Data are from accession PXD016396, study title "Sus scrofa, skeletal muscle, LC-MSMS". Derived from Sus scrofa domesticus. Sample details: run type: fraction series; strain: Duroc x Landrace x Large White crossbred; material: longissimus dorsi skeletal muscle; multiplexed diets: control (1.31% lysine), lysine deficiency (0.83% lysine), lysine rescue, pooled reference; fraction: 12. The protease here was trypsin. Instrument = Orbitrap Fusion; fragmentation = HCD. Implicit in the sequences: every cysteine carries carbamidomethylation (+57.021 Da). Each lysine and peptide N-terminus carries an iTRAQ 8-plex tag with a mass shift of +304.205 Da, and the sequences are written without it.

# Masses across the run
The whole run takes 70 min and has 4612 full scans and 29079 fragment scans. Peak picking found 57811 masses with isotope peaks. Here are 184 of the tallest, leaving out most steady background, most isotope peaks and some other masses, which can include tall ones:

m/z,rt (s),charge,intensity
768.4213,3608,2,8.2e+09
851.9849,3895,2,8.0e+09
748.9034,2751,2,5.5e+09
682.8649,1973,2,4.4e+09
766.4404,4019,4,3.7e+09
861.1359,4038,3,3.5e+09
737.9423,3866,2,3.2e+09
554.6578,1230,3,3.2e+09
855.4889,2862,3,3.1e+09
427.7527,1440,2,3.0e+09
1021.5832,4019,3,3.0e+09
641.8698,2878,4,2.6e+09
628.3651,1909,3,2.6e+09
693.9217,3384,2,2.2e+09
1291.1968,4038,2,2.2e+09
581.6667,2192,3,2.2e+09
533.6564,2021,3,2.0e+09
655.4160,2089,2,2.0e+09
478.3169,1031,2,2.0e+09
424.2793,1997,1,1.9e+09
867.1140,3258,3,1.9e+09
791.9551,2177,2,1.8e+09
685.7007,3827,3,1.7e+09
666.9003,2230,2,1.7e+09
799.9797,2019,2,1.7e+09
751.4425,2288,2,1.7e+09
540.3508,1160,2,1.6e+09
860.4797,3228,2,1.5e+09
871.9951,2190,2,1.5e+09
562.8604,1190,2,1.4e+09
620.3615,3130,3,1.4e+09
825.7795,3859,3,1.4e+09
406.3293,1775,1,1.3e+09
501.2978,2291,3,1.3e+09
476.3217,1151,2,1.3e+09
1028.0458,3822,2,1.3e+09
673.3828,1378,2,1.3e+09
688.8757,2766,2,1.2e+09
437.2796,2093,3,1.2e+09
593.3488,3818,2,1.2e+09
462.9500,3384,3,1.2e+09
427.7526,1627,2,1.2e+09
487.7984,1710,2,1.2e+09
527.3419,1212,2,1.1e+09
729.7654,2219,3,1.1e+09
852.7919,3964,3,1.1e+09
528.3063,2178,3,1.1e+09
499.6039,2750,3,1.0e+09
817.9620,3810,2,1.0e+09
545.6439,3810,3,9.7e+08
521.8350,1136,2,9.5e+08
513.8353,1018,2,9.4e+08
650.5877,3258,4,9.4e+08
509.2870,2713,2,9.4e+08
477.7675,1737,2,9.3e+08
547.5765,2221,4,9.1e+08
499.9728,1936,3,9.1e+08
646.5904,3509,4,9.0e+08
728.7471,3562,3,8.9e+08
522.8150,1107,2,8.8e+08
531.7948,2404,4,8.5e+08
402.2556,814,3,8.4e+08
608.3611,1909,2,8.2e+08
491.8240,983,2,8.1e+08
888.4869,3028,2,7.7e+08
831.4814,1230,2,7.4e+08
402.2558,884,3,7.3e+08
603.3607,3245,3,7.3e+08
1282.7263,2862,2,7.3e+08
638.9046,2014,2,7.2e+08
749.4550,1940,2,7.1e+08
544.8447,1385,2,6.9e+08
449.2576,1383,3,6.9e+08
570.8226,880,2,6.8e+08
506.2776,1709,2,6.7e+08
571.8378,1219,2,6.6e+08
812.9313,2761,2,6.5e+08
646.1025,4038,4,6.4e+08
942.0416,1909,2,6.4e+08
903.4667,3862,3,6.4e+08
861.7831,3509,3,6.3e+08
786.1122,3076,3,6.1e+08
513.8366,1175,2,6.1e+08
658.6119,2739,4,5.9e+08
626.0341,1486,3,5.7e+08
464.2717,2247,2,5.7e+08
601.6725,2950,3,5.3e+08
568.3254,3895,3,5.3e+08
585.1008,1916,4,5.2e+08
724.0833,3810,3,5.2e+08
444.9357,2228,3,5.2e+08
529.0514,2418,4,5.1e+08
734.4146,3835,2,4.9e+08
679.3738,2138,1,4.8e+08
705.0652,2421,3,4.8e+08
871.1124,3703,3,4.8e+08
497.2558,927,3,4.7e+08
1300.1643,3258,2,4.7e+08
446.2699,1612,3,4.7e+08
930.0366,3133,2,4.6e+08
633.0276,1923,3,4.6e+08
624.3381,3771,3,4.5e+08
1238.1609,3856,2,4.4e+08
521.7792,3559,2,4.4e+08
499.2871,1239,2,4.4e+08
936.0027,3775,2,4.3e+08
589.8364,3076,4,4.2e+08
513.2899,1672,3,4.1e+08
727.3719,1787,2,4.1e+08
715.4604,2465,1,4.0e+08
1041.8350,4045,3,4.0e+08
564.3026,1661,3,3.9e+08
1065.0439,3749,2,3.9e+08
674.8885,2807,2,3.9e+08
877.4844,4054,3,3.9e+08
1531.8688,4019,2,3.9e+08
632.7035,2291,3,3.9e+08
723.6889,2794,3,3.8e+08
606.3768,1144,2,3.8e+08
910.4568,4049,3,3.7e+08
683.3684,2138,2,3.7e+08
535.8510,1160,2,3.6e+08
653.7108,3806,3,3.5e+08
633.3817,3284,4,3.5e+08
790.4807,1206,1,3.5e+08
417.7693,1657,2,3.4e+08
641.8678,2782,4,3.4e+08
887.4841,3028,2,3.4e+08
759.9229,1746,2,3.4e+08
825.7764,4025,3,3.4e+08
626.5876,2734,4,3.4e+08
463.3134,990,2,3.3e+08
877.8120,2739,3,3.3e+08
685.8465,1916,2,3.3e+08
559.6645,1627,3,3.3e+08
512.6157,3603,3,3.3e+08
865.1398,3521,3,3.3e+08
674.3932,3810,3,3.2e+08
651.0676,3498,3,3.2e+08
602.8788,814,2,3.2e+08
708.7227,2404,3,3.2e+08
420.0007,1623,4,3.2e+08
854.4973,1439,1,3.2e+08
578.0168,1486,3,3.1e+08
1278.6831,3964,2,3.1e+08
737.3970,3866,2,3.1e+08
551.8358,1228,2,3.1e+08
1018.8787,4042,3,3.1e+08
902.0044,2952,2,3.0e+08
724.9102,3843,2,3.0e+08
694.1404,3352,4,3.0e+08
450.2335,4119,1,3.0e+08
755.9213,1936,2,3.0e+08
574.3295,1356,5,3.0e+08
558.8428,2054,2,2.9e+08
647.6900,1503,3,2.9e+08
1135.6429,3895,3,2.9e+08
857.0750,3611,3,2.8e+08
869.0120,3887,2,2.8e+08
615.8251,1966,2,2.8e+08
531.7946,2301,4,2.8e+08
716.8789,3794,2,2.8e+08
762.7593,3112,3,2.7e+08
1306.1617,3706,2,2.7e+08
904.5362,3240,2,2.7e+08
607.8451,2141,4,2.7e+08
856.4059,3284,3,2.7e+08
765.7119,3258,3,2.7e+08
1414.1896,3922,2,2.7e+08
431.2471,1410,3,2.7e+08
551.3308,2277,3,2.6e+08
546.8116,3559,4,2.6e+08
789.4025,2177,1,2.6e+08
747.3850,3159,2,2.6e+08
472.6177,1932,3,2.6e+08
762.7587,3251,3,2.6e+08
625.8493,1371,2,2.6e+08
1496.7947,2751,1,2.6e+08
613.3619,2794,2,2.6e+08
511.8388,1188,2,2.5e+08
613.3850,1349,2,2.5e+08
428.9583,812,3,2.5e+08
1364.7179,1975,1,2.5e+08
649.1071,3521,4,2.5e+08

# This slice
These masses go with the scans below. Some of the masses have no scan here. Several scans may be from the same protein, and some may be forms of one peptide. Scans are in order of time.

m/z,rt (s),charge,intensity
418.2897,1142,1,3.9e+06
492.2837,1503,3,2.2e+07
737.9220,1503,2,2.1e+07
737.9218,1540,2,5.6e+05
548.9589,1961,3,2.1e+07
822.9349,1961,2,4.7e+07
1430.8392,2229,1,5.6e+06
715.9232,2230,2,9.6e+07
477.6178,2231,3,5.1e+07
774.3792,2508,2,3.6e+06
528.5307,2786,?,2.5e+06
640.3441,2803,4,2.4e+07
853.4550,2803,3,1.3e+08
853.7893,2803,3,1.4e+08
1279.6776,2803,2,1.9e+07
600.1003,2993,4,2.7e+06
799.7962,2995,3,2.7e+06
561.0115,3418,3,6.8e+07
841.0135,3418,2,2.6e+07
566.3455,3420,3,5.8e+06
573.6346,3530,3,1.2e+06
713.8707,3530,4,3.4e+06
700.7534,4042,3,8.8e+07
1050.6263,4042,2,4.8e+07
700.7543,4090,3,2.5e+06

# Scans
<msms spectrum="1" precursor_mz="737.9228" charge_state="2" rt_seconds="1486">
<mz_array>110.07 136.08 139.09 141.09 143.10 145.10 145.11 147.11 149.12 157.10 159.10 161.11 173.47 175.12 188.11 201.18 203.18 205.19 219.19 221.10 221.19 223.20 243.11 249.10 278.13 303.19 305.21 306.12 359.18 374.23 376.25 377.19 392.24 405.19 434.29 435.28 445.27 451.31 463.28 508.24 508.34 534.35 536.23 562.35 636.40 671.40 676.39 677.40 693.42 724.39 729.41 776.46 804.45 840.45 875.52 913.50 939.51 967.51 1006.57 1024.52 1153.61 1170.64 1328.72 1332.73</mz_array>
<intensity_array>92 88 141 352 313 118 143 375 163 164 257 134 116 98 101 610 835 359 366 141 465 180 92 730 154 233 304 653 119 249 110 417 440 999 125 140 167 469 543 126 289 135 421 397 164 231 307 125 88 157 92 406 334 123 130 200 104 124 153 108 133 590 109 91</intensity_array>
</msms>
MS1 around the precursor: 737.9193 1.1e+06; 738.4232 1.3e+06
Fragment matches:
| m/z | ion |
|---|---|
| 451.31 | y1 +K |
| 508.34 | y2 +G |
| 671.40 | y3 +Y |
| 913.50 | y5 +NQ |
| 392.24 | b1 +S |
| 463.28 | b2 +A |
| 562.35 | b3 +V |
| 676.39 | b4 +N |
| 804.45 | b5 +Q |
| 967.51 | b6 +Y |
| 1024.52 | b7 +G |
| 434.29 | y1-17 |
| 445.27 | b2-18 |
| 435.28 | a2 |
| 534.35 | a3 |
| 939.51 | a6 |
| 729.41 | p-17^2 |
| 136.08 | immonium Y |
Call: SAVNQYGK
Match confidence: firm, 99%
Source protein: Titin (A0A480SN35)

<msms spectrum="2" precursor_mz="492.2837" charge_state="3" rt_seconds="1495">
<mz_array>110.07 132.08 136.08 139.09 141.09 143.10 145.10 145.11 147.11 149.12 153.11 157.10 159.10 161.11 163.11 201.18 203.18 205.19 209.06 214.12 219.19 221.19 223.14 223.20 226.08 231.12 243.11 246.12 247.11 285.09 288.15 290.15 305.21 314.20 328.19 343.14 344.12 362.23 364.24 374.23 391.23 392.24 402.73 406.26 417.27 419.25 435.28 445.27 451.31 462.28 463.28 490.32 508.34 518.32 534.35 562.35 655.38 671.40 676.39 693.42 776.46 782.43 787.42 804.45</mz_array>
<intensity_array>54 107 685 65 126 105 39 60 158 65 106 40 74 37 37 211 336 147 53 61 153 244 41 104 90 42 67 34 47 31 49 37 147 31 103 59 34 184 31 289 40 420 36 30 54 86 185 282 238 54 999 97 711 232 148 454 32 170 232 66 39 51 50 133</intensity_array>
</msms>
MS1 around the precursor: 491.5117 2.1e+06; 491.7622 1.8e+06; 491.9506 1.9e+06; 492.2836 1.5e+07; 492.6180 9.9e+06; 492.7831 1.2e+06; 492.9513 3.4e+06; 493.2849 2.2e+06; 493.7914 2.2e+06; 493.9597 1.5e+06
Same neutral mass as scan 1, at another charge and at about the same time. Shared peaks include that scan's b1, b2, b3, b4, b5, y1, y2 and y3.
Fragment matches:
| m/z | ion |
|---|---|
| 451.31 | y1 +K |
| 508.34 | y2 +G |
| 671.40 | y3 +Y |
| 392.24 | b1 +S |
| 463.28 | b2 +A |
| 562.35 | b3 +V |
| 676.39 | b4 +N |
| 804.45 | b5 +Q |
| 490.32 | y2-18 |
| 782.43 | y4-17 |
| 445.27 | b2-18 |
| 787.42 | b5-17 |
| 364.24 | a1 |
| 435.28 | a2 |
| 534.35 | a3 |
| 776.46 | a5 |
| 214.12 | internal VN |
| 243.11 | internal NQ |
| 136.08 | immonium Y |
| 305.21 | whole tag |
Call: SAVNQYGK
Match confidence: firm, 99%
Source protein: Titin (A0A480SN35)

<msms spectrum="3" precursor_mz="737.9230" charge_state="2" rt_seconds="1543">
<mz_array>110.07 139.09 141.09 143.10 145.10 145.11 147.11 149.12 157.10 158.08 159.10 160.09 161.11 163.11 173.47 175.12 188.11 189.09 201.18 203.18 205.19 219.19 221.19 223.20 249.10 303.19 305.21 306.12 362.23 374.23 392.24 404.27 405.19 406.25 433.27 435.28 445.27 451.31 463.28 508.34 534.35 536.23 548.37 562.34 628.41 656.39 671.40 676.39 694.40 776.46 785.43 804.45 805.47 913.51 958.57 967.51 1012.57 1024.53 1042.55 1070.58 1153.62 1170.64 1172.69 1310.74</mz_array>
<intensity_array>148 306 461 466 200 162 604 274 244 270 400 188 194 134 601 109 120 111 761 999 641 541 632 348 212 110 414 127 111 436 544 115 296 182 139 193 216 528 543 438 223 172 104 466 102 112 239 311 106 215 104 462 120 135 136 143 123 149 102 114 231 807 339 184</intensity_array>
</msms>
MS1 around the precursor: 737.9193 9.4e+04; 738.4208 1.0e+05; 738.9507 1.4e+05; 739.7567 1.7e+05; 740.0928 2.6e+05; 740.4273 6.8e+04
Same precursor as scan 1. Recurring here: scan 1's b4, b5, b6, b7, y1, y2, y3 and y5.
Fragment matches:
| m/z | ion |
|---|---|
| 451.31 | y1 +K |
| 508.34 | y2 +G |
| 671.40 | y3 +Y |
| 913.51 | y5 +NQ |
| 1012.57 | y6 +V |
| 392.24 | b1 +S |
| 463.28 | b2 +A |
| 562.34 | b3 +V |
| 676.39 | b4 +N |
| 804.45 | b5 +Q |
| 967.51 | b6 +Y |
| 1024.53 | b7 +G |
| 445.27 | b2-18 |
| 435.28 | a2 |
| 534.35 | a3 |
Call: SAVNQYGK
Match confidence: firm, 99%
Source protein: Titin (A0A480SN35)

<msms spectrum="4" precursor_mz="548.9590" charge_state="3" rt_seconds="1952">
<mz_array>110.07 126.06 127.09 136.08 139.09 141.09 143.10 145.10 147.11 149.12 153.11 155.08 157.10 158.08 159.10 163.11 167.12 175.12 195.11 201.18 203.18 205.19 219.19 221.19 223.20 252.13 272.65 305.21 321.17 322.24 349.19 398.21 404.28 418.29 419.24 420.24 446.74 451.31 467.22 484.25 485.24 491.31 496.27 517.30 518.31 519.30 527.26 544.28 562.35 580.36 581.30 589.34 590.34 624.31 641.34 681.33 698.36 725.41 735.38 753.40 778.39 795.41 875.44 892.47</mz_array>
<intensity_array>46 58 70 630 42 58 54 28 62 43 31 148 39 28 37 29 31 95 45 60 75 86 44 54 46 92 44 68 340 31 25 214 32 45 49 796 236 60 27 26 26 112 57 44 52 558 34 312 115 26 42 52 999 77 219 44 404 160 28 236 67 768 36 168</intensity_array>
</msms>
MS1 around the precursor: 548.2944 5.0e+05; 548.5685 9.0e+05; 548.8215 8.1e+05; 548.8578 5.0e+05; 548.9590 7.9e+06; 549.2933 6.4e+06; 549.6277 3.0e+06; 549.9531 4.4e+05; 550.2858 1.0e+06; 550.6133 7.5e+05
Fragment matches:
| m/z | ion |
|---|---|
| 175.12 | y1 +R |
| 544.28 | y5 |
| 272.65 | y5^2 |
| 641.34 | y6 +P |
| 321.17 | y6^2 |
| 698.36 | y7 +G |
| 795.41 | y8 +P |
| 398.21 | y8^2 |
| 892.47 | y9 +P |
| 446.74 | y9^2 |
| 519.30 | b2 +DV |
| 590.34 | b3 +A |
| 753.40 | b4 +Y |
| 527.26 | y5-17 |
| 624.31 | y6-17 |
| 681.33 | y7-17 |
| 778.39 | y8-17 |
| 875.44 | y9-17 |
| 491.31 | a2 |
| 562.35 | a3 |
| 725.41 | a4 |
| 127.09 | internal PG-28 |
| 155.08 | internal PG |
| 167.12 | internal PP-28 |
| 195.11 | internal PP |
| 252.13 | internal PPG |
| 349.19 | internal PPGP |
| 467.22 | internal PPSNA |
| 136.08 | immonium Y |
Call: DVAYPPGPPSNAR
Match confidence: firm, 99%
Source protein: Titin (A0A480SN35)

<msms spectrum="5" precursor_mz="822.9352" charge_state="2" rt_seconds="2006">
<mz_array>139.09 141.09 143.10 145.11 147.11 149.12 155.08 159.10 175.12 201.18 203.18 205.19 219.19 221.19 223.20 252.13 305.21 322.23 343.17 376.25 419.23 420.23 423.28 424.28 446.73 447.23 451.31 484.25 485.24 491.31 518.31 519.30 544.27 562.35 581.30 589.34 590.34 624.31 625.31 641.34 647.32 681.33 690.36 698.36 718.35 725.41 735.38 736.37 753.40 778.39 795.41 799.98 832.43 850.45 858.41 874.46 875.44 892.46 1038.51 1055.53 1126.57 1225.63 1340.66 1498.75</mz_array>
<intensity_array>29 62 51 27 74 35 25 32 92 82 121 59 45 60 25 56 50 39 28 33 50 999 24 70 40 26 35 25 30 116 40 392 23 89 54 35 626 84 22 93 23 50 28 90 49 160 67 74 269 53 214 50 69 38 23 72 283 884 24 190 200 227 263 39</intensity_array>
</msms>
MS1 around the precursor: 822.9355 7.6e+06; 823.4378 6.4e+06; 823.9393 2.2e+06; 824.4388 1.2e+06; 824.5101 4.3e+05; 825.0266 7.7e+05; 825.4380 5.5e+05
The same neutral mass as scan 4, at another charge. Shared peaks include scan 4's b4, y1, y5, y6, y7, y8, y9 and y9^2.
Fragment matches:
| m/z | ion |
|---|---|
| 175.12 | y1 +R |
| 447.23 | y4 +SNA |
| 544.27 | y5 +P |
| 641.34 | y6 +P |
| 698.36 | y7 +G |
| 795.41 | y8 +P |
| 892.46 | y9 +P |
| 446.73 | y9^2 |
| 1055.53 | y10 +Y |
| 1126.57 | y11 +A |
| 1225.63 | y12 +V |
| 420.23 | b1 +D |
| 519.30 | b2 +V |
| 590.34 | b3 +A |
| 753.40 | b4 +Y |
| 850.45 | b5 +P |
| 343.17 | y3-17 |
| 624.31 | y6-17 |
| 681.33 | y7-17 |
| 778.39 | y8-17 |
| 874.46 | y9-18 |
| 875.44 | y9-17 |
| 1038.51 | y10-17 |
| 491.31 | a2 |
| 562.35 | a3 |
| 725.41 | a4 |
| 155.08 | internal PG |
| 252.13 | internal PPG |
Call: DVAYPPGPPSNAR
Match confidence: firm, 99%
Source protein: Titin (A0A480SN35)

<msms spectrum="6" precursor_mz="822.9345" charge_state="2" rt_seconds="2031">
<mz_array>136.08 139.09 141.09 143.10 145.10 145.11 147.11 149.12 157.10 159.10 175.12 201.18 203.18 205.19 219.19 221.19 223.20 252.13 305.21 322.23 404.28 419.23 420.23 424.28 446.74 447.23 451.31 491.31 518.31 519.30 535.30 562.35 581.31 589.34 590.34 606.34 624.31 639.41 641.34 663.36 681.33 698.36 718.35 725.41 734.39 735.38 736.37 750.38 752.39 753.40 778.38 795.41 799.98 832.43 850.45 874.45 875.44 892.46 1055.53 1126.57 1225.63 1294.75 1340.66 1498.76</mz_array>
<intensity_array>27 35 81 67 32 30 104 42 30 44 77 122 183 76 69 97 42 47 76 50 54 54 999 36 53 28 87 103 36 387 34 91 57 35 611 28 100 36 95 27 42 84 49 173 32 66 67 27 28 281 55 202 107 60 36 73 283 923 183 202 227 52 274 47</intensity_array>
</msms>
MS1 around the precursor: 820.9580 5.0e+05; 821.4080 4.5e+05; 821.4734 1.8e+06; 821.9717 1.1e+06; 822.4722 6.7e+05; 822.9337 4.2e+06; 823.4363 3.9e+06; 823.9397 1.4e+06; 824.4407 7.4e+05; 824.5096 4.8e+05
Same neutral mass as scan 4, at another charge. Recurring here: that scan's b3, b4, y1, y6, y7, y8, y9 and y9^2.
Fragment matches:
| m/z | ion |
|---|---|
| 175.12 | y1 +R |
| 447.23 | y4 +SNA |
| 641.34 | y6 +PP |
| 698.36 | y7 +G |
| 795.41 | y8 +P |
| 892.46 | y9 +P |
| 446.74 | y9^2 |
| 1055.53 | y10 +Y |
| 1126.57 | y11 +A |
| 1225.63 | y12 +V |
| 420.23 | b1 +D |
| 519.30 | b2 +V |
| 590.34 | b3 +A |
| 753.40 | b4 +Y |
| 850.45 | b5 +P |
| 624.31 | y6-17 |
| 681.33 | y7-17 |
| 778.38 | y8-17 |
| 874.45 | y9-18 |
| 875.44 | y9-17 |
| 491.31 | a2 |
| 562.35 | a3 |
| 725.41 | a4 |
| 252.13 | internal PPG |
| 136.08 | immonium Y |
Call: DVAYPPGPPSNAR
Match confidence: firm, 99%
Source protein: Titin (A0A480SN35)

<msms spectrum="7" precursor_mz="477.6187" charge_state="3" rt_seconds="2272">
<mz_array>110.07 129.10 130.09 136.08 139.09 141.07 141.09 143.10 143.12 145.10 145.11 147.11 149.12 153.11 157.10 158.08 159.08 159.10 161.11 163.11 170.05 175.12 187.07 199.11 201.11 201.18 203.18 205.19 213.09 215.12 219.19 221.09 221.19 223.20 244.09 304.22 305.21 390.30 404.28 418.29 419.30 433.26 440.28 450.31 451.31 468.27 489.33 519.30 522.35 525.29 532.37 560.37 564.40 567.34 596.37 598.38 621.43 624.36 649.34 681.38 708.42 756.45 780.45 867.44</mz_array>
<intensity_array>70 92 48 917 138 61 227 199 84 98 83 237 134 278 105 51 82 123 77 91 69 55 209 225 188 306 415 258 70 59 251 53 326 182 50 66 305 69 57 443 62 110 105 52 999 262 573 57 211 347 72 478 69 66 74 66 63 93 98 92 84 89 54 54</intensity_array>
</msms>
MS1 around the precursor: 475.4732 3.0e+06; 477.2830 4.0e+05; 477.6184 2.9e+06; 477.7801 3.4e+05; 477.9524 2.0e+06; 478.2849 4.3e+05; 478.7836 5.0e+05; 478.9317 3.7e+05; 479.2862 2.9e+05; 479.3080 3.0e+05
Fragment matches:
| m/z | ion |
|---|---|
| 451.31 | y1 +K |
| 564.40 | y2 +L |
| 468.27 | b1 +Y |
| 525.29 | b2 +G |
| 624.36 | b3 +V |
| 681.38 | b4 +G |
| 867.44 | b6 +EG |
| 440.28 | a1 |
| 596.37 | a3 |
| 244.09 | internal GEG |
| 136.08 | immonium Y |
Call: YGVGEGLK
Match confidence: firm, 99%
Source protein: Titin (A0A480SN35)

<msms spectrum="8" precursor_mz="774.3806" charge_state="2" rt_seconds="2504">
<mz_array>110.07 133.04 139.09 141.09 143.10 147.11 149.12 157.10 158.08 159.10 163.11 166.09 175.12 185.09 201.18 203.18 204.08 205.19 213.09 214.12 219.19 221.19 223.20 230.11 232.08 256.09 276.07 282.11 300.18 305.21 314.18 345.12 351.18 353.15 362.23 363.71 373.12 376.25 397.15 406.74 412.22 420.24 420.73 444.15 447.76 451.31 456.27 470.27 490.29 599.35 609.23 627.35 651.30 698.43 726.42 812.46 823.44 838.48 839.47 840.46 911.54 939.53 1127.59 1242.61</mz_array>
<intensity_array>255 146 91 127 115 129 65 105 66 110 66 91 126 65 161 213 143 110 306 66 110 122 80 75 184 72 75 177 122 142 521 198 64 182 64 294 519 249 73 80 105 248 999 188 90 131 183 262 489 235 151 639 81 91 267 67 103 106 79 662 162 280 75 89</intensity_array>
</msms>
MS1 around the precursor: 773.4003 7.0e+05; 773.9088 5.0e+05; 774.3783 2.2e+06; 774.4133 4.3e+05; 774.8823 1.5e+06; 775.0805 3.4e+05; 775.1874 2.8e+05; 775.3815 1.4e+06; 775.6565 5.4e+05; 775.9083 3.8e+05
Fragment matches:
| m/z | ion |
|---|---|
| 166.09 | y1 +F |
| 397.15 | y3 +CA |
| 609.23 | y5 +PD |
| 376.25 | b1 +A |
| 490.29 | b2 +N |
| 627.35 | b3 +H |
| 726.42 | b4 +V |
| 840.46 | b5 +N |
| 420.73 | b5^2 |
| 939.53 | b6 +V |
| 470.27 | b6^2 |
| 823.44 | b5-17 |
| 412.22 | b5-17^2 |
| 599.35 | a3 |
| 812.46 | a5 |
| 911.54 | a6 |
| 204.08 | internal CA-28 |
| 213.09 | internal PD |
| 214.12 | internal VN |
| 232.08 | internal CA |
| 276.07 | internal DC |
| 351.18 | internal NHV |
| 373.12 | internal PDC |
| 444.15 | internal PDCA |
| 110.07 | immonium H |
| 133.04 | immonium C(cam) |
Call: ANHVNVPDCAF
Match confidence: firm, 99%
Source protein: Titin (A0A480SN35)

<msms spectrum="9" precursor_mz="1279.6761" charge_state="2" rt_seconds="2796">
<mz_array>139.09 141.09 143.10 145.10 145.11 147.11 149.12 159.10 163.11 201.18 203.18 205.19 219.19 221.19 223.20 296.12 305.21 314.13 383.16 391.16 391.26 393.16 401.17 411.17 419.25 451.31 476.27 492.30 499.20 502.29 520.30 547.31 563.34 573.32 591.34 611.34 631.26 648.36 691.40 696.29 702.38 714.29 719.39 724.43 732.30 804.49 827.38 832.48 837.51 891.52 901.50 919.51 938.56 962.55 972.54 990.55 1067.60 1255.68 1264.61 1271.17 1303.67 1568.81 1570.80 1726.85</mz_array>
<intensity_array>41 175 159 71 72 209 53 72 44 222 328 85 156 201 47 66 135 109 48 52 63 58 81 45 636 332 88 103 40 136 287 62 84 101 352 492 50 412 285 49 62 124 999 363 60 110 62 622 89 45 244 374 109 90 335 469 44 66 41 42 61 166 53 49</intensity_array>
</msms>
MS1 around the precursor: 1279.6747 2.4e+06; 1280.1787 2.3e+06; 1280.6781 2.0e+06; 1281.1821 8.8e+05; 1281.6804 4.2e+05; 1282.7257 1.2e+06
Fragment matches:
| m/z | ion |
|---|---|
| 451.31 | y1 +K |
| 611.34 | y2 +C |
| 724.43 | y3 +I |
| 837.51 | y4 +I |
| 938.56 | y5 +T |
| 1067.60 | y6 +E |
| 1255.68 | y8 +ST |
| 1568.81 | y11 +PSE |
| 419.25 | b1 +N |
| 520.30 | b2 +T |
| 591.34 | b3 +A |
| 648.36 | b4 +G |
| 719.39 | b5 +A |
| 832.48 | b6 +I |
| 919.51 | b7 +S |
| 990.55 | b8 +A |
| 1303.67 | b11 +PSE |
| 502.29 | b2-18 |
| 573.32 | b3-18 |
| 901.50 | b7-18 |
| 972.54 | b8-18 |
| 391.26 | a1 |
| 492.30 | a2 |
| 563.34 | a3 |
| 691.40 | a5 |
| 804.49 | a6 |
| 962.55 | a8 |
| 1271.17 | p-17^2 |
| 296.12 | internal PSE-18 |
| 314.13 | internal PSE |
Call: NTAGAISAPSESTETIICK
Match confidence: firm, 99%
Source protein: Titin (A0A480SN35)

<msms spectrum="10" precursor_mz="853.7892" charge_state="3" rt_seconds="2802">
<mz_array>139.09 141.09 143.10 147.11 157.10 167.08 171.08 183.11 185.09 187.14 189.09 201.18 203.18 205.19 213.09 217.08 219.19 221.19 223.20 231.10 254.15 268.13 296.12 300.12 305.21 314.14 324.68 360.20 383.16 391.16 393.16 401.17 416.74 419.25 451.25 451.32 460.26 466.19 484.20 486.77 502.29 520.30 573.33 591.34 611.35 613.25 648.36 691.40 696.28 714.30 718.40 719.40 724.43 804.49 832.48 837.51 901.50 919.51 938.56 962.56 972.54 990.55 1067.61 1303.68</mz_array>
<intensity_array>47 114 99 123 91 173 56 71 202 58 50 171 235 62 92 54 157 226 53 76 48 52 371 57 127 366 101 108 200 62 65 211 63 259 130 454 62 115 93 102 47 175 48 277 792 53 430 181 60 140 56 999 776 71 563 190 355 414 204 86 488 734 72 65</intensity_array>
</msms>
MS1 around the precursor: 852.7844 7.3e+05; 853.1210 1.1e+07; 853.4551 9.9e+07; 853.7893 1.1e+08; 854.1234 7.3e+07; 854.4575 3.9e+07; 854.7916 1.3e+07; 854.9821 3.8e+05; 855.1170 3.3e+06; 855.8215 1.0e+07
Fragment matches:
| m/z | ion |
|---|---|
| 451.32 | y1 +K |
| 611.35 | y2 +C |
| 724.43 | y3 +I |
| 837.51 | y4 +I |
| 938.56 | y5 +T |
| 1067.61 | y6 +E |
| 419.25 | b1 +N |
| 520.30 | b2 +T |
| 591.34 | b3 +A |
| 648.36 | b4 +G |
| 719.40 | b5 +A |
| 832.48 | b6 +I |
| 919.51 | b7 +S |
| 990.55 | b8 +A |
| 1303.68 | b11 +PSE |
| 502.29 | b2-18 |
| 573.33 | b3-18 |
| 901.50 | b7-18 |
| 972.54 | b8-18 |
| 691.40 | a5 |
| 804.49 | a6 |
| 962.56 | a8 |
| 157.10 | internal PS-28 |
| 167.08 | internal PS-18 |
| 171.08 | internal ST-18 |
| 185.09 | internal PS |
| 189.09 | internal ST |
| 213.09 | internal TE-18 |
| 217.08 | internal SE |
| 231.10 | internal TE |
| 296.12 | internal PSE-18 |
| 314.14 | internal PSE |
| 401.17 | internal PSES |
Call: NTAGAISAPSESTETIICK picked at isotope +1
Match confidence: firm, 99%
Source protein: Titin (A0A480SN35)

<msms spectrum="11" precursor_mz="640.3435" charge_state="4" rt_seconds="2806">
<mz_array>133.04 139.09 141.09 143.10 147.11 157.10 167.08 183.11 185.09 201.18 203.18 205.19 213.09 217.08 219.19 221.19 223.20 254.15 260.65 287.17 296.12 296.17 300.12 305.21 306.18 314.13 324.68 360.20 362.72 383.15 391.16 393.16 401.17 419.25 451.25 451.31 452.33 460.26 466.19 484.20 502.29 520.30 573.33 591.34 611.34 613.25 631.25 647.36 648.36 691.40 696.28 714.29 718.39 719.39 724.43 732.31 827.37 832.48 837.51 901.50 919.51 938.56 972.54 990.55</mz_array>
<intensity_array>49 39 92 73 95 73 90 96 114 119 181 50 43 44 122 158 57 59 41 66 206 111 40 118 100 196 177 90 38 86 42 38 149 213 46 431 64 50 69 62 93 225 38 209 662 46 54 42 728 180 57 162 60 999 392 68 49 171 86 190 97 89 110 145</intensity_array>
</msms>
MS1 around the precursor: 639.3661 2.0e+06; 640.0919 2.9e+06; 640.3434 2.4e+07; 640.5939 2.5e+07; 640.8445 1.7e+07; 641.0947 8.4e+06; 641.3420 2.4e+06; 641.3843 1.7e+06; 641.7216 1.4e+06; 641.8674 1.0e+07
Same neutral mass as scan 9, at another charge and at about the same time. The peaks in common include scan 9's b6, b7, b8, y1, y2, y3, y4 and y5.
Fragment matches:
| m/z | ion |
|---|---|
| 451.31 | y1 +K |
| 611.34 | y2 +C |
| 306.18 | y2^2 |
| 724.43 | y3 +I |
| 362.72 | y3^2 |
| 837.51 | y4 +I |
| 938.56 | y5 +T |
| 419.25 | b1 +N |
| 520.30 | b2 +T |
| 591.34 | b3 +A |
| 648.36 | b4 +G |
| 719.39 | b5 +A |
| 832.48 | b6 +I |
| 919.51 | b7 +S |
| 990.55 | b8 +A |
| 502.29 | b2-18 |
| 573.33 | b3-18 |
| 901.50 | b7-18 |
| 972.54 | b8-18 |
| 691.40 | a5 |
| 157.10 | internal PS-28 |
| 167.08 | internal PS-18 |
| 185.09 | internal PS |
| 217.08 | internal SE |
| 296.12 | internal PSE-18 |
| 314.13 | internal PSE |
| 401.17 | internal PSES |
| 133.04 | immonium C(cam) |
Call: NTAGAISAPSESTETIICK
Match confidence: firm, 99%
Source protein: Titin (A0A480SN35)

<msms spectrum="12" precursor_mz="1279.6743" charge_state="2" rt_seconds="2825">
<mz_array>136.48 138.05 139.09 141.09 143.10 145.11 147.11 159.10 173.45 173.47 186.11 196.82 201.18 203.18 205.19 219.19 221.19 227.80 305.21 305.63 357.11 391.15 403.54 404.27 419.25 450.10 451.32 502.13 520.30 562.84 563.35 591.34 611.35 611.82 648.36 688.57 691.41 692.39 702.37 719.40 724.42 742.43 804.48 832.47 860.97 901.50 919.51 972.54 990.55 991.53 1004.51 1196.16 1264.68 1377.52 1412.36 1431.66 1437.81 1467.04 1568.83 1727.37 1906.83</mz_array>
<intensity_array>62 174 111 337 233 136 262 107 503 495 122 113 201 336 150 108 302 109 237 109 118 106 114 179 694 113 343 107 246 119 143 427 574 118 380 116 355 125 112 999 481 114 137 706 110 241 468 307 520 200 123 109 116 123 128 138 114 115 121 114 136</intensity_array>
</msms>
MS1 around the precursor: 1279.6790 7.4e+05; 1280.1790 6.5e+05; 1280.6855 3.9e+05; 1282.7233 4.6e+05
The same precursor as scan 9 and at about the same time. Shared peaks include scan 9's b5, b6, b7, b8, y1, y2, y3 and y11.
Fragment matches:
| m/z | ion |
|---|---|
| 451.32 | y1 +K |
| 611.35 | y2 +C |
| 724.42 | y3 +I |
| 1568.83 | y11 |
| 419.25 | b1 +N |
| 520.30 | b2 +T |
| 591.34 | b3 +A |
| 648.36 | b4 +G |
| 719.40 | b5 +A |
| 832.47 | b6 +I |
| 919.51 | b7 +S |
| 990.55 | b8 +A |
| 702.37 | b5-17 |
| 901.50 | b7-18 |
| 972.54 | b8-18 |
| 563.35 | a3 |
| 804.48 | a6 |
Call: NTAGAISAPSESTETIICK
Match confidence: firm, 99%
Source protein: Titin (A0A480SN35)

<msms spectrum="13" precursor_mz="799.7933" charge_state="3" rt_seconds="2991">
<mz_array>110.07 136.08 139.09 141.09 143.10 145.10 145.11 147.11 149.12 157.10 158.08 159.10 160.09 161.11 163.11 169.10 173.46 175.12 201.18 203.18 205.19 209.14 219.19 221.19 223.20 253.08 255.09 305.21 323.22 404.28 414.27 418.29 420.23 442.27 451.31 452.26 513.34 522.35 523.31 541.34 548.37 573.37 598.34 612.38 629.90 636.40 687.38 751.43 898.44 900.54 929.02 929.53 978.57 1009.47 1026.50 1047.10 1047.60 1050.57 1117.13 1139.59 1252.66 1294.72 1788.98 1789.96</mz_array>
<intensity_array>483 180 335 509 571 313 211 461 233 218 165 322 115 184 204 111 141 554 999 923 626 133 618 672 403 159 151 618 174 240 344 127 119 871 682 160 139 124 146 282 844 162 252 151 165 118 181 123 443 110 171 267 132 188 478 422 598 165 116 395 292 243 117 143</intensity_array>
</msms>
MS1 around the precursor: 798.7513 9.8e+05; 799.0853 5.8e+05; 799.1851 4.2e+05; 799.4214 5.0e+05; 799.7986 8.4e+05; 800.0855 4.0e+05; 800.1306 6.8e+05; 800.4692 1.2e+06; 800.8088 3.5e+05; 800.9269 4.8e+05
Fragment matches:
| m/z | ion |
|---|---|
| 175.12 | y1 +R |
| 598.34 | y4 +YLF |
| 898.44 | y7 +GNE |
| 1026.50 | y8 +Q |
| 1139.59 | y9 +I |
| 1252.66 | y10 +L |
| 929.02 | y13^2 +ATK |
| 978.57 | y14^2 +V |
| 442.27 | b1 +H |
| 541.34 | b2 +V |
| 612.38 | b3 +A |
| 573.37 | b5^2 +TK |
| 629.90 | b6^2 +L |
| 900.54 | b11^2 |
| 1009.47 | y8-17 |
| 414.27 | a1 |
| 513.34 | a2 |
| 110.07 | immonium H |
| 136.08 | immonium Y |
| 929.53 | y13^2 13C |
Call: HVATKLIQGNEYLFR
Match confidence: firm, 99%
Source protein: Titin (A0A480SN35)

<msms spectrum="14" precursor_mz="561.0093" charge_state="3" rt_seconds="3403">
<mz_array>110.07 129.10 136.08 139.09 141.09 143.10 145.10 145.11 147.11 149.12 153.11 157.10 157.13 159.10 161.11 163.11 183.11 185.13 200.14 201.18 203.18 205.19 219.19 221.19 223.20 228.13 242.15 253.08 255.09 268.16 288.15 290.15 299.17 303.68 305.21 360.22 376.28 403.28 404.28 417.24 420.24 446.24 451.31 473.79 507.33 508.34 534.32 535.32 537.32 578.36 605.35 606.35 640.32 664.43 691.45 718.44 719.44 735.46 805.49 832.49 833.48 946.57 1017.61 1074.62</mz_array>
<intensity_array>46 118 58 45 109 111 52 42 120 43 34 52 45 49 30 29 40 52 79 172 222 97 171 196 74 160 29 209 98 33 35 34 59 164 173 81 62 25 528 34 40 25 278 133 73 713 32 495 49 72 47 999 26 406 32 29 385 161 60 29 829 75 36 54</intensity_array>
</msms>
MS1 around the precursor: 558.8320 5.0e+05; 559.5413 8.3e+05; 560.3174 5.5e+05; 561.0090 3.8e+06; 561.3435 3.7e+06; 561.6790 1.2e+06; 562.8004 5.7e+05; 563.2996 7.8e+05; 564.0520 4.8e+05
Fragment matches:
| m/z | ion |
|---|---|
| 451.31 | y1 +K |
| 508.34 | y2 +G |
| 664.43 | y4 +GV |
| 735.46 | y5 +A |
| 404.28 | b1 +V |
| 535.32 | b2 +M |
| 606.35 | b3 +A |
| 719.44 | b4 +I |
| 833.48 | b5 +N |
| 946.57 | b6 +L |
| 1017.61 | b7 +A |
| 1074.62 | b8 +G |
| 718.44 | y5-17 |
| 376.28 | a1 |
| 507.33 | a2 |
| 578.36 | a3 |
| 691.45 | a4 |
| 805.49 | a5 |
| 129.10 | internal GV-28 |
| 157.10 | internal GV |
| 157.13 | internal AI-28 |
| 185.13 | internal AI |
| 200.14 | internal IN-28 |
| 228.13 | internal IN |
| 242.15 | internal LAG |
| 299.17 | internal AIN |
Call: VMAINLAGVGK
Match confidence: firm, 99%
Source protein: Titin (A0A480SN35)

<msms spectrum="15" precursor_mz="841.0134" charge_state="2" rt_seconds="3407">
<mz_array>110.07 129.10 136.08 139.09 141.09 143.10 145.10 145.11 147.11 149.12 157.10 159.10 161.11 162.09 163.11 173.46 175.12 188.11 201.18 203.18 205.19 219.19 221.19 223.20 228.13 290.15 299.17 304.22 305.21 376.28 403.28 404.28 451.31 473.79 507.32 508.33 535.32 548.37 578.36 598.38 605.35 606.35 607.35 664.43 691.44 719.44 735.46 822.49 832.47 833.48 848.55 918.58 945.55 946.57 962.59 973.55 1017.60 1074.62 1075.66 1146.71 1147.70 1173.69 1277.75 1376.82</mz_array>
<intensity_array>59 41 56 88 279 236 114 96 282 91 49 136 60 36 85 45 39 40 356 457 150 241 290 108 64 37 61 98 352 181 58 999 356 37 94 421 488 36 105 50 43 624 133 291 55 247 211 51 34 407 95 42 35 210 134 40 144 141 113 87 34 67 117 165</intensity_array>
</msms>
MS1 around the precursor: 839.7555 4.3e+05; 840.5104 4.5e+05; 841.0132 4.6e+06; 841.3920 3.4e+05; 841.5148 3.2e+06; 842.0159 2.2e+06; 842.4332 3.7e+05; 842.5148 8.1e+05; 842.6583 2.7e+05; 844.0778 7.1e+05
Same neutral mass as scan 14, at another charge and at about the same time. Shared peaks include scan 14's b5, b6, b7, b8, y1, y2, y4 and y5.
Fragment matches:
| m/z | ion |
|---|---|
| 451.31 | y1 +K |
| 508.33 | y2 +G |
| 664.43 | y4 +GV |
| 735.46 | y5 +A |
| 848.55 | y6 +L |
| 962.59 | y7 +N |
| 1075.66 | y8 +I |
| 1146.71 | y9 +A |
| 1277.75 | y10 +M |
| 404.28 | b1 +V |
| 535.32 | b2 +M |
| 606.35 | b3 +A |
| 719.44 | b4 +I |
| 833.48 | b5 +N |
| 946.57 | b6 +L |
| 1017.60 | b7 +A |
| 1074.62 | b8 +G |
| 1173.69 | b9 +V |
| 945.55 | y7-17 |
| 376.28 | a1 |
| 507.32 | a2 |
| 578.36 | a3 |
| 691.44 | a4 |
| 129.10 | internal GV-28 |
| 157.10 | internal GV |
| 228.13 | internal IN |
| 299.17 | internal AIN |
Call: VMAINLAGVGK
Match confidence: firm, 99%
Source protein: Titin (A0A480SN35)

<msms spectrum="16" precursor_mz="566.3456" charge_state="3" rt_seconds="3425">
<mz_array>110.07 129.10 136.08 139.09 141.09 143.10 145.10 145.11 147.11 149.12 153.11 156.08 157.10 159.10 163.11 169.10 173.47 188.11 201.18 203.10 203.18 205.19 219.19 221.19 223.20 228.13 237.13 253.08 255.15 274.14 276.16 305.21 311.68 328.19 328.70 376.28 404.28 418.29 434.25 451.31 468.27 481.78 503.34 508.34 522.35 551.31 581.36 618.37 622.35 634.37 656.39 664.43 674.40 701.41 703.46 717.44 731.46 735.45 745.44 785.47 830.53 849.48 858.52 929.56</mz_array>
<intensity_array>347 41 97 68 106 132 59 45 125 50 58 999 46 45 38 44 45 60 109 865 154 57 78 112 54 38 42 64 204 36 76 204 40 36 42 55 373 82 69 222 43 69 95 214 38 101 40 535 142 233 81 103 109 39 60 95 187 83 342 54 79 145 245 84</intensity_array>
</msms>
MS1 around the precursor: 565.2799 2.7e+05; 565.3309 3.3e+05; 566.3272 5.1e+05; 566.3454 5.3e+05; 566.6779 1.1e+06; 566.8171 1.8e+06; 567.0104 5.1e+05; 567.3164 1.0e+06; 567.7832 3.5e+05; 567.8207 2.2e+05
Compared with scan 15, this peptide measures about 16.00 Da heavier. Shared peaks include that scan's b1, y1, y2 and y4. Moved by the same mass: that scan's b2 to 551.31, b3 to 622.35, b4 to 735.45, b5 to 849.48.
Fragment matches:
| m/z | ion |
|---|---|
| 451.31 | y1 +K |
| 508.34 | y2 +G |
| 664.43 | y4 +GV |
| 404.28 | b1 +V |
| 551.31 | b2 +M[+15.9949] |
| 622.35 | b3 +A |
| 735.45 | b4 +I |
| 849.48 | b5 +N |
| 376.28 | a1 |
Call: VM[+15.9949]AINLAGVGK
Match confidence: firm, 99%
Source protein: Titin (A0A480SN35)

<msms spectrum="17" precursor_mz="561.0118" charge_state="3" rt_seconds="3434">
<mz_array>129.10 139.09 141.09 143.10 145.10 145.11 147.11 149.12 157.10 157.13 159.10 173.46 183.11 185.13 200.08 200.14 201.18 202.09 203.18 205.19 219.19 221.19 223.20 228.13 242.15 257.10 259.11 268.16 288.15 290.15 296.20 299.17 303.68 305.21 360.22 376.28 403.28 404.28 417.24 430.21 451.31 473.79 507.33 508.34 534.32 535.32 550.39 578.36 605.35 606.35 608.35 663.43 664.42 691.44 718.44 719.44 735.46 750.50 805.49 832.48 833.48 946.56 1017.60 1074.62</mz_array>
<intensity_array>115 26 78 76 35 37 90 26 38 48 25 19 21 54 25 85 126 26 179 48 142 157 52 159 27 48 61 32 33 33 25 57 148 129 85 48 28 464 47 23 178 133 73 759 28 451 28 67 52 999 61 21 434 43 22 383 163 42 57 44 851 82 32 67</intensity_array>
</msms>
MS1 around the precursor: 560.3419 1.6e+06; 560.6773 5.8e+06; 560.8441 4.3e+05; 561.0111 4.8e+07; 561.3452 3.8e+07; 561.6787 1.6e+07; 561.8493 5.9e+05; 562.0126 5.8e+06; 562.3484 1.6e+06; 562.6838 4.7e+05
The same neutral mass as scan 15, at another charge and at about the same time. Recurring here: that scan's b5, b6, b7, b8, y1, y2, y4 and y5.
Fragment matches:
| m/z | ion |
|---|---|
| 451.31 | y1 +K |
| 508.34 | y2 +G |
| 664.42 | y4 +GV |
| 735.46 | y5 +A |
| 404.28 | b1 +V |
| 535.32 | b2 +M |
| 606.35 | b3 +A |
| 719.44 | b4 +I |
| 833.48 | b5 +N |
| 946.56 | b6 +L |
| 1017.60 | b7 +A |
| 1074.62 | b8 +G |
| 718.44 | y5-17 |
| 376.28 | a1 |
| 507.33 | a2 |
| 578.36 | a3 |
| 691.44 | a4 |
| 805.49 | a5 |
| 129.10 | internal GV-28 |
| 157.10 | internal GV |
| 157.13 | internal AI-28 |
| 185.13 | internal AI |
| 200.14 | internal IN-28 |
| 228.13 | internal IN |
| 242.15 | internal LAG |
| 299.17 | internal AIN |
| 430.21 | internal MAIN |
Call: VMAINLAGVGK
Match confidence: firm, 99%
Source protein: Titin (A0A480SN35)

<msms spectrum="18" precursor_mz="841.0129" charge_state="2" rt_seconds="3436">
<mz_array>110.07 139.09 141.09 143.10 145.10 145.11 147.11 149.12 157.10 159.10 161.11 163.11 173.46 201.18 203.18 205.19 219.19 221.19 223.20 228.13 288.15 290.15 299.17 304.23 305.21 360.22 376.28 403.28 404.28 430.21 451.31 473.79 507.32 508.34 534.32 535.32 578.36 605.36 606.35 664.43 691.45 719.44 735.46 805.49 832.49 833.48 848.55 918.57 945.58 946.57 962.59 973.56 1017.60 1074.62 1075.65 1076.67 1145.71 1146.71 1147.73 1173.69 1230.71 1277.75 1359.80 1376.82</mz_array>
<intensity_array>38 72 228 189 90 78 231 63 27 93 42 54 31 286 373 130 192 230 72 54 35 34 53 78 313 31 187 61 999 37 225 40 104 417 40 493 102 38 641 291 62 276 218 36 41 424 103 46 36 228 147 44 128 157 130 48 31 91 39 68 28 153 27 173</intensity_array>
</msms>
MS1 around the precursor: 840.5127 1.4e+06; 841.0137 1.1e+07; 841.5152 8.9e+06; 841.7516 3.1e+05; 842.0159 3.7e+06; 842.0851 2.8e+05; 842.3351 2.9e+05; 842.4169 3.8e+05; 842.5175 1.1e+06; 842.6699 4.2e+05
Same precursor as scan 15 and at about the same time. Recurring here: that scan's y1, y2, y4, y5, y6, y7, y9 and y10.
Fragment matches:
| m/z | ion |
|---|---|
| 451.31 | y1 +K |
| 508.34 | y2 +G |
| 664.43 | y4 +GV |
| 735.46 | y5 +A |
| 848.55 | y6 +L |
| 962.59 | y7 +N |
| 1146.71 | y9 +AI |
| 1277.75 | y10 +M |
| 404.28 | b1 +V |
| 535.32 | b2 +M |
| 606.35 | b3 +A |
| 719.44 | b4 +I |
| 833.48 | b5 +N |
| 946.57 | b6 +L |
| 1017.60 | b7 +A |
| 1074.62 | b8 +G |
| 1173.69 | b9 +V |
| 1230.71 | b10 +G |
| 376.28 | a1 |
| 507.32 | a2 |
| 578.36 | a3 |
| 691.45 | a4 |
| 805.49 | a5 |
| 918.57 | a6 |
| 832.49 | p-17^2 |
| 157.10 | internal GV |
| 228.13 | internal IN |
| 299.17 | internal AIN |
| 430.21 | internal MAIN |
Call: VMAINLAGVGK
Match confidence: firm, 99%
Source protein: Titin (A0A480SN35)

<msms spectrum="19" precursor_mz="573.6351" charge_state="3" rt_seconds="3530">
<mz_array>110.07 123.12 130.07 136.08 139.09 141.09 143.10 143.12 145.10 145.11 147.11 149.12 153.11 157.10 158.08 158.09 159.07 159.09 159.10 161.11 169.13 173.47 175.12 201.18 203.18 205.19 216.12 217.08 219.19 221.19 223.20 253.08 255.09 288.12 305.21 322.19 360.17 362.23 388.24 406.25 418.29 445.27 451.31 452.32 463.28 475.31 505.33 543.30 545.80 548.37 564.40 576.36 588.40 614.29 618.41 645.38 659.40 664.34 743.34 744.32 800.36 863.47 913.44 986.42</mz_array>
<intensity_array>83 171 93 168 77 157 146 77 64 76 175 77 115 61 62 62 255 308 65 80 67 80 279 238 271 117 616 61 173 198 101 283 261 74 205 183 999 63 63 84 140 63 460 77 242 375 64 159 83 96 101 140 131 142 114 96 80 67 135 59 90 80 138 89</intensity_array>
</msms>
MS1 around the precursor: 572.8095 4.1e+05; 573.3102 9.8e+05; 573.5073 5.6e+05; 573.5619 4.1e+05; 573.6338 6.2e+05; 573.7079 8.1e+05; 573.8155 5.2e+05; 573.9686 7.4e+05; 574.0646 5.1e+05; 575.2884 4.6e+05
Fragment matches:
| m/z | ion |
|---|---|
| 175.12 | y1 +R |
| 322.19 | y2 +F |
| 614.29 | y4 +YE |
| 743.34 | y5 +E |
| 913.44 | y7 +GL |
| 406.25 | b1 +T |
| 463.28 | b2 +G |
| 576.36 | b3 +L |
| 863.47 | b6 +TEG |
| 158.09 | y1-17 |
| 445.27 | b2-18 |
| 659.40 | b4-18 |
| 548.37 | a3 |
| 136.08 | immonium Y |
Call: TGLTEGLEYEFR
Match confidence: firm, 99%
Source protein: Titin (A0A480SN35)

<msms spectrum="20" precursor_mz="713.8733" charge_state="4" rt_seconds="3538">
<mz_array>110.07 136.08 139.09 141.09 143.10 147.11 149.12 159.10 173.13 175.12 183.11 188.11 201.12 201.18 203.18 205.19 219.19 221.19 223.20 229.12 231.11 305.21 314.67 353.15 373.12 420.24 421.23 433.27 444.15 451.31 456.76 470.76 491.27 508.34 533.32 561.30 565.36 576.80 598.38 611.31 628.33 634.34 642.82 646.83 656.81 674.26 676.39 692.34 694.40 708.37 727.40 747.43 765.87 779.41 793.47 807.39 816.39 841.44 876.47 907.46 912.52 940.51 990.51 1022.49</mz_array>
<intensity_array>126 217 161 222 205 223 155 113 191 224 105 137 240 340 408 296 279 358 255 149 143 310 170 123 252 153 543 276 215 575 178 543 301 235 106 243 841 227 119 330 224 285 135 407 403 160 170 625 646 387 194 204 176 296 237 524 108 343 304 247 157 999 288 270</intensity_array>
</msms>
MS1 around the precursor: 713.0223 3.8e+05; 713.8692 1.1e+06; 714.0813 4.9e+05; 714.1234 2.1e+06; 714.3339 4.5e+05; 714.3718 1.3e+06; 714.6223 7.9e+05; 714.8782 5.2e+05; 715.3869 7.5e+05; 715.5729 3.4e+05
Fragment matches:
| m/z | ion |
|---|---|
| 451.31 | y1 +K |
| 508.34 | y2 +G |
| 565.36 | y3 +G |
| 694.40 | y4 +E |
| 793.47 | y5 +V |
| 491.27 | b2 +AN[+0.9840] |
| 628.33 | b3 +H |
| 314.67 | b3^2 |
| 727.40 | b4 +V |
| 841.44 | b5 +N |
| 421.23 | b5^2 |
| 940.51 | b6 +V |
| 470.76 | b6^2 |
| 576.80 | b8^2 +PD |
| 656.81 | b9^2 +C |
| 692.34 | b10^2 +A |
| 765.87 | b11^2 +F |
| 816.39 | b12^2 +T |
| 676.39 | y4-18 |
| 611.31 | b3-17 |
| 807.39 | b12-18^2 |
| 912.52 | a6 |
| 173.13 | internal TV-28 |
| 183.11 | internal TV-18 |
| 201.12 | internal TV |
| 229.12 | internal DL |
| 373.12 | internal PDC |
| 444.15 | internal PDCA |
| 110.07 | immonium H |
Call: AN[+0.9840]HVNVPDCAFTVTDLVEGGK
Match confidence: good, 95%
Source protein: Titin (A0A480SN35)

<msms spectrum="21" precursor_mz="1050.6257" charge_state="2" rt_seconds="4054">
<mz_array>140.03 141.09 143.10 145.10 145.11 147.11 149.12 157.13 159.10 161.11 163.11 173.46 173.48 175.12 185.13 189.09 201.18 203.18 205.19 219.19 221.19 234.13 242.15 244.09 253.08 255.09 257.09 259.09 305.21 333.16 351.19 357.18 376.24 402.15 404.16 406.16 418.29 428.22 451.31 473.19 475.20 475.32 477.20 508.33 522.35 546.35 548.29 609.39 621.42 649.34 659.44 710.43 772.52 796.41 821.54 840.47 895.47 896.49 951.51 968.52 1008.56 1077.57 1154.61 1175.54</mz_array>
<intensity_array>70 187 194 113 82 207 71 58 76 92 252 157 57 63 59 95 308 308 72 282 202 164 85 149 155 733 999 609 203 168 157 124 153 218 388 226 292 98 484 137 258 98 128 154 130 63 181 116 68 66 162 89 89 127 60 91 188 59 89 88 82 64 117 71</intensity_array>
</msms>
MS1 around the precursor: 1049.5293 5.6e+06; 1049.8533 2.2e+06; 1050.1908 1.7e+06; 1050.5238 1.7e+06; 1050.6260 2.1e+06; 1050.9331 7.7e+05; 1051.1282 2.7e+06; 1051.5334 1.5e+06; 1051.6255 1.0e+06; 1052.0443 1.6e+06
Fragment matches:
| m/z | ion |
|---|---|
| 451.31 | y1 +K |
| 508.33 | y2 +G |
| 621.42 | y3 +L |
| 821.54 | y5 +SI |
| 376.24 | b1 +A |
| 548.29 | b3 +GD |
| 649.34 | b4 +T |
| 796.41 | b5 +F |
| 895.47 | b6 +V |
| 1008.56 | b7 +L |
| 1077.57 | b8-18 |
| 305.21 | whole tag |
Call: AGDTFVLSAISILGK
Match confidence: good, 90%
Source protein: Titin (A0A480SN35)

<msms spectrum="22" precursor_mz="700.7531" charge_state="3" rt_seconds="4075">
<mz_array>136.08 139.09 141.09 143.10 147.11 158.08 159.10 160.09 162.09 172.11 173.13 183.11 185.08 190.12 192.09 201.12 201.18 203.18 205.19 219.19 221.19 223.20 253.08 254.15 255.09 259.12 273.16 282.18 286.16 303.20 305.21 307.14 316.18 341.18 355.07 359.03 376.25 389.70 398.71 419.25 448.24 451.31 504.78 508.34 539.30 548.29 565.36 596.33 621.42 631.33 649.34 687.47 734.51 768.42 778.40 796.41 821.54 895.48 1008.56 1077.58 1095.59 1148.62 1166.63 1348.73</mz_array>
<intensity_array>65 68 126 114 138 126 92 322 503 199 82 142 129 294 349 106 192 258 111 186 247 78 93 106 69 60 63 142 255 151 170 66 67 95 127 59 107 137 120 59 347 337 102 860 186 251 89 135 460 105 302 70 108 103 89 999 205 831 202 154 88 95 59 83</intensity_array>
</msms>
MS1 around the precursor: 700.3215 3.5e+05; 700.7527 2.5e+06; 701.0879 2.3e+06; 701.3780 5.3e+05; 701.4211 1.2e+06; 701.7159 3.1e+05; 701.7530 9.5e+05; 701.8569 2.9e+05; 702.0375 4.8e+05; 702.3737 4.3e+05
Same neutral mass as scan 21, at another charge and at about the same time. Recurring here: that scan's b4, b5, b6, b7, y1, y2, y3 and y5.
Fragment matches:
| m/z | ion |
|---|---|
| 451.31 | y1 +K |
| 508.34 | y2 +G |
| 621.42 | y3 +L |
| 734.51 | y4 +I |
| 821.54 | y5 +S |
| 376.25 | b1 +A |
| 548.29 | b3 +GD |
| 649.34 | b4 +T |
| 796.41 | b5 +F |
| 895.48 | b6 +V |
| 1008.56 | b7 +L |
| 1095.59 | b8 +S |
| 1166.63 | b9 +A |
| 631.33 | b4-18 |
| 778.40 | b5-18 |
| 1077.58 | b8-18 |
| 1148.62 | b9-18 |
| 1348.73 | b11-18 |
| 768.42 | a5 |
Call: AGDTFVLSAISILGK
Match confidence: firm, 99%
Source protein: Titin (A0A480SN35)

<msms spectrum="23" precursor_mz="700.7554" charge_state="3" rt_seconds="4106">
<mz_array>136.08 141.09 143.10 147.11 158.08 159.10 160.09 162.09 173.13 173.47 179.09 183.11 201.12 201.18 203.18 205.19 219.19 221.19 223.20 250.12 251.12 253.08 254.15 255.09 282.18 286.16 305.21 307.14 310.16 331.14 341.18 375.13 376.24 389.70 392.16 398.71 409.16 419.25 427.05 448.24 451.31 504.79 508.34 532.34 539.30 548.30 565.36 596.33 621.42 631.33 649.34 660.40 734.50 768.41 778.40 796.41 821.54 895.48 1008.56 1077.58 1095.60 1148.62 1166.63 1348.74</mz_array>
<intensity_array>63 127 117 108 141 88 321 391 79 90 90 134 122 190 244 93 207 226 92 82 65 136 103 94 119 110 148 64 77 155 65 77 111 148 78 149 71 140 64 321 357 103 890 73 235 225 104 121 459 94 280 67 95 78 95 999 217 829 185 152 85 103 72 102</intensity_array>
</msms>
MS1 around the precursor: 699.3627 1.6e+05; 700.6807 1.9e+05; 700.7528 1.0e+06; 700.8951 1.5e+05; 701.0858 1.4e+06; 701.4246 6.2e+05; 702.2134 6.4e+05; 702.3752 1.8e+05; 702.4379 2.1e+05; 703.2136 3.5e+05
Same precursor as scan 22. Shared peaks include scan 22's b7, b8, b9, y1, y2, y3, y4 and y5.
Fragment matches:
| m/z | ion |
|---|---|
| 451.31 | y1 +K |
| 508.34 | y2 +G |
| 621.42 | y3 +L |
| 734.50 | y4 +I |
| 821.54 | y5 +S |
| 376.24 | b1 +A |
| 548.30 | b3 +GD |
| 649.34 | b4 +T |
| 796.41 | b5 +F |
| 895.48 | b6 +V |
| 1008.56 | b7 +L |
| 1095.60 | b8 +S |
| 1166.63 | b9 +A |
| 631.33 | b4-18 |
| 778.40 | b5-18 |
| 1077.58 | b8-18 |
| 1148.62 | b9-18 |
| 1348.74 | b11-18 |
| 768.41 | a5 |
| 305.21 | whole tag |
Call: AGDTFVLSAISILGK
Match confidence: firm, 99%
Source protein: Titin (A0A480SN35)

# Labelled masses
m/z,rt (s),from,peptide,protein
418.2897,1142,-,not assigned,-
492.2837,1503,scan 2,SAVNQYGK,Titin (A0A480SN35)
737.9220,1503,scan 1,SAVNQYGK,Titin (A0A480SN35)
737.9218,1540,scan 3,SAVNQYGK,Titin (A0A480SN35)
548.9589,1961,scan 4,DVAYPPGPPSNAR,Titin (A0A480SN35)
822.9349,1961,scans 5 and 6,DVAYPPGPPSNAR,Titin (A0A480SN35)
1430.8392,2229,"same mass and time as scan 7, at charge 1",YGVGEGLK,Titin (A0A480SN35)
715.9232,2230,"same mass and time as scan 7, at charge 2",YGVGEGLK,Titin (A0A480SN35)
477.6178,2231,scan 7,YGVGEGLK,Titin (A0A480SN35)
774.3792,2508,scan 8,ANHVNVPDCAF,Titin (A0A480SN35)
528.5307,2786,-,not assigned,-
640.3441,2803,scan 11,NTAGAISAPSESTETIICK,Titin (A0A480SN35)
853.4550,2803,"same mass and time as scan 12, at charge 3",NTAGAISAPSESTETIICK,Titin (A0A480SN35)
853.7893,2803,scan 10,NTAGAISAPSESTETIICK picked at isotope +1,Titin (A0A480SN35)
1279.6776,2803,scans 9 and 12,NTAGAISAPSESTETIICK,Titin (A0A480SN35)
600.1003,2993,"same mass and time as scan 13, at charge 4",HVATKLIQGNEYLFR,Titin (A0A480SN35)
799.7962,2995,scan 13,HVATKLIQGNEYLFR,Titin (A0A480SN35)
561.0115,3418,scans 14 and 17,VMAINLAGVGK,Titin (A0A480SN35)
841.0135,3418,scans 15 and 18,VMAINLAGVGK,Titin (A0A480SN35)
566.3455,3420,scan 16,VM[+15.9949]AINLAGVGK,Titin (A0A480SN35)
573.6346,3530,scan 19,TGLTEGLEYEFR,Titin (A0A480SN35)
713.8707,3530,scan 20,AN[+0.9840]HVNVPDCAFTVTDLVEGGK,Titin (A0A480SN35)
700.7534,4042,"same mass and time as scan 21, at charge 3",AGDTFVLSAISILGK,Titin (A0A480SN35)
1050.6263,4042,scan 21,AGDTFVLSAISILGK,Titin (A0A480SN35)
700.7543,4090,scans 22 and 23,AGDTFVLSAISILGK,Titin (A0A480SN35)

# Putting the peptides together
- Scans 1, 2, 3, 4, 5, 6, 7, 8, 9, 10, 11, 12, 13, 14, 15, 16, 17, 18, 19, 20, 21, 22 and 23: 10 peptides of Titin (A0A480SN35). These scans cover residues 14931-14938, 15013-15035, 15098-15118, 15127-15145, 15167-15181, 15306-15320, 15322-15329 and 15443-15455 of its 28113 residues.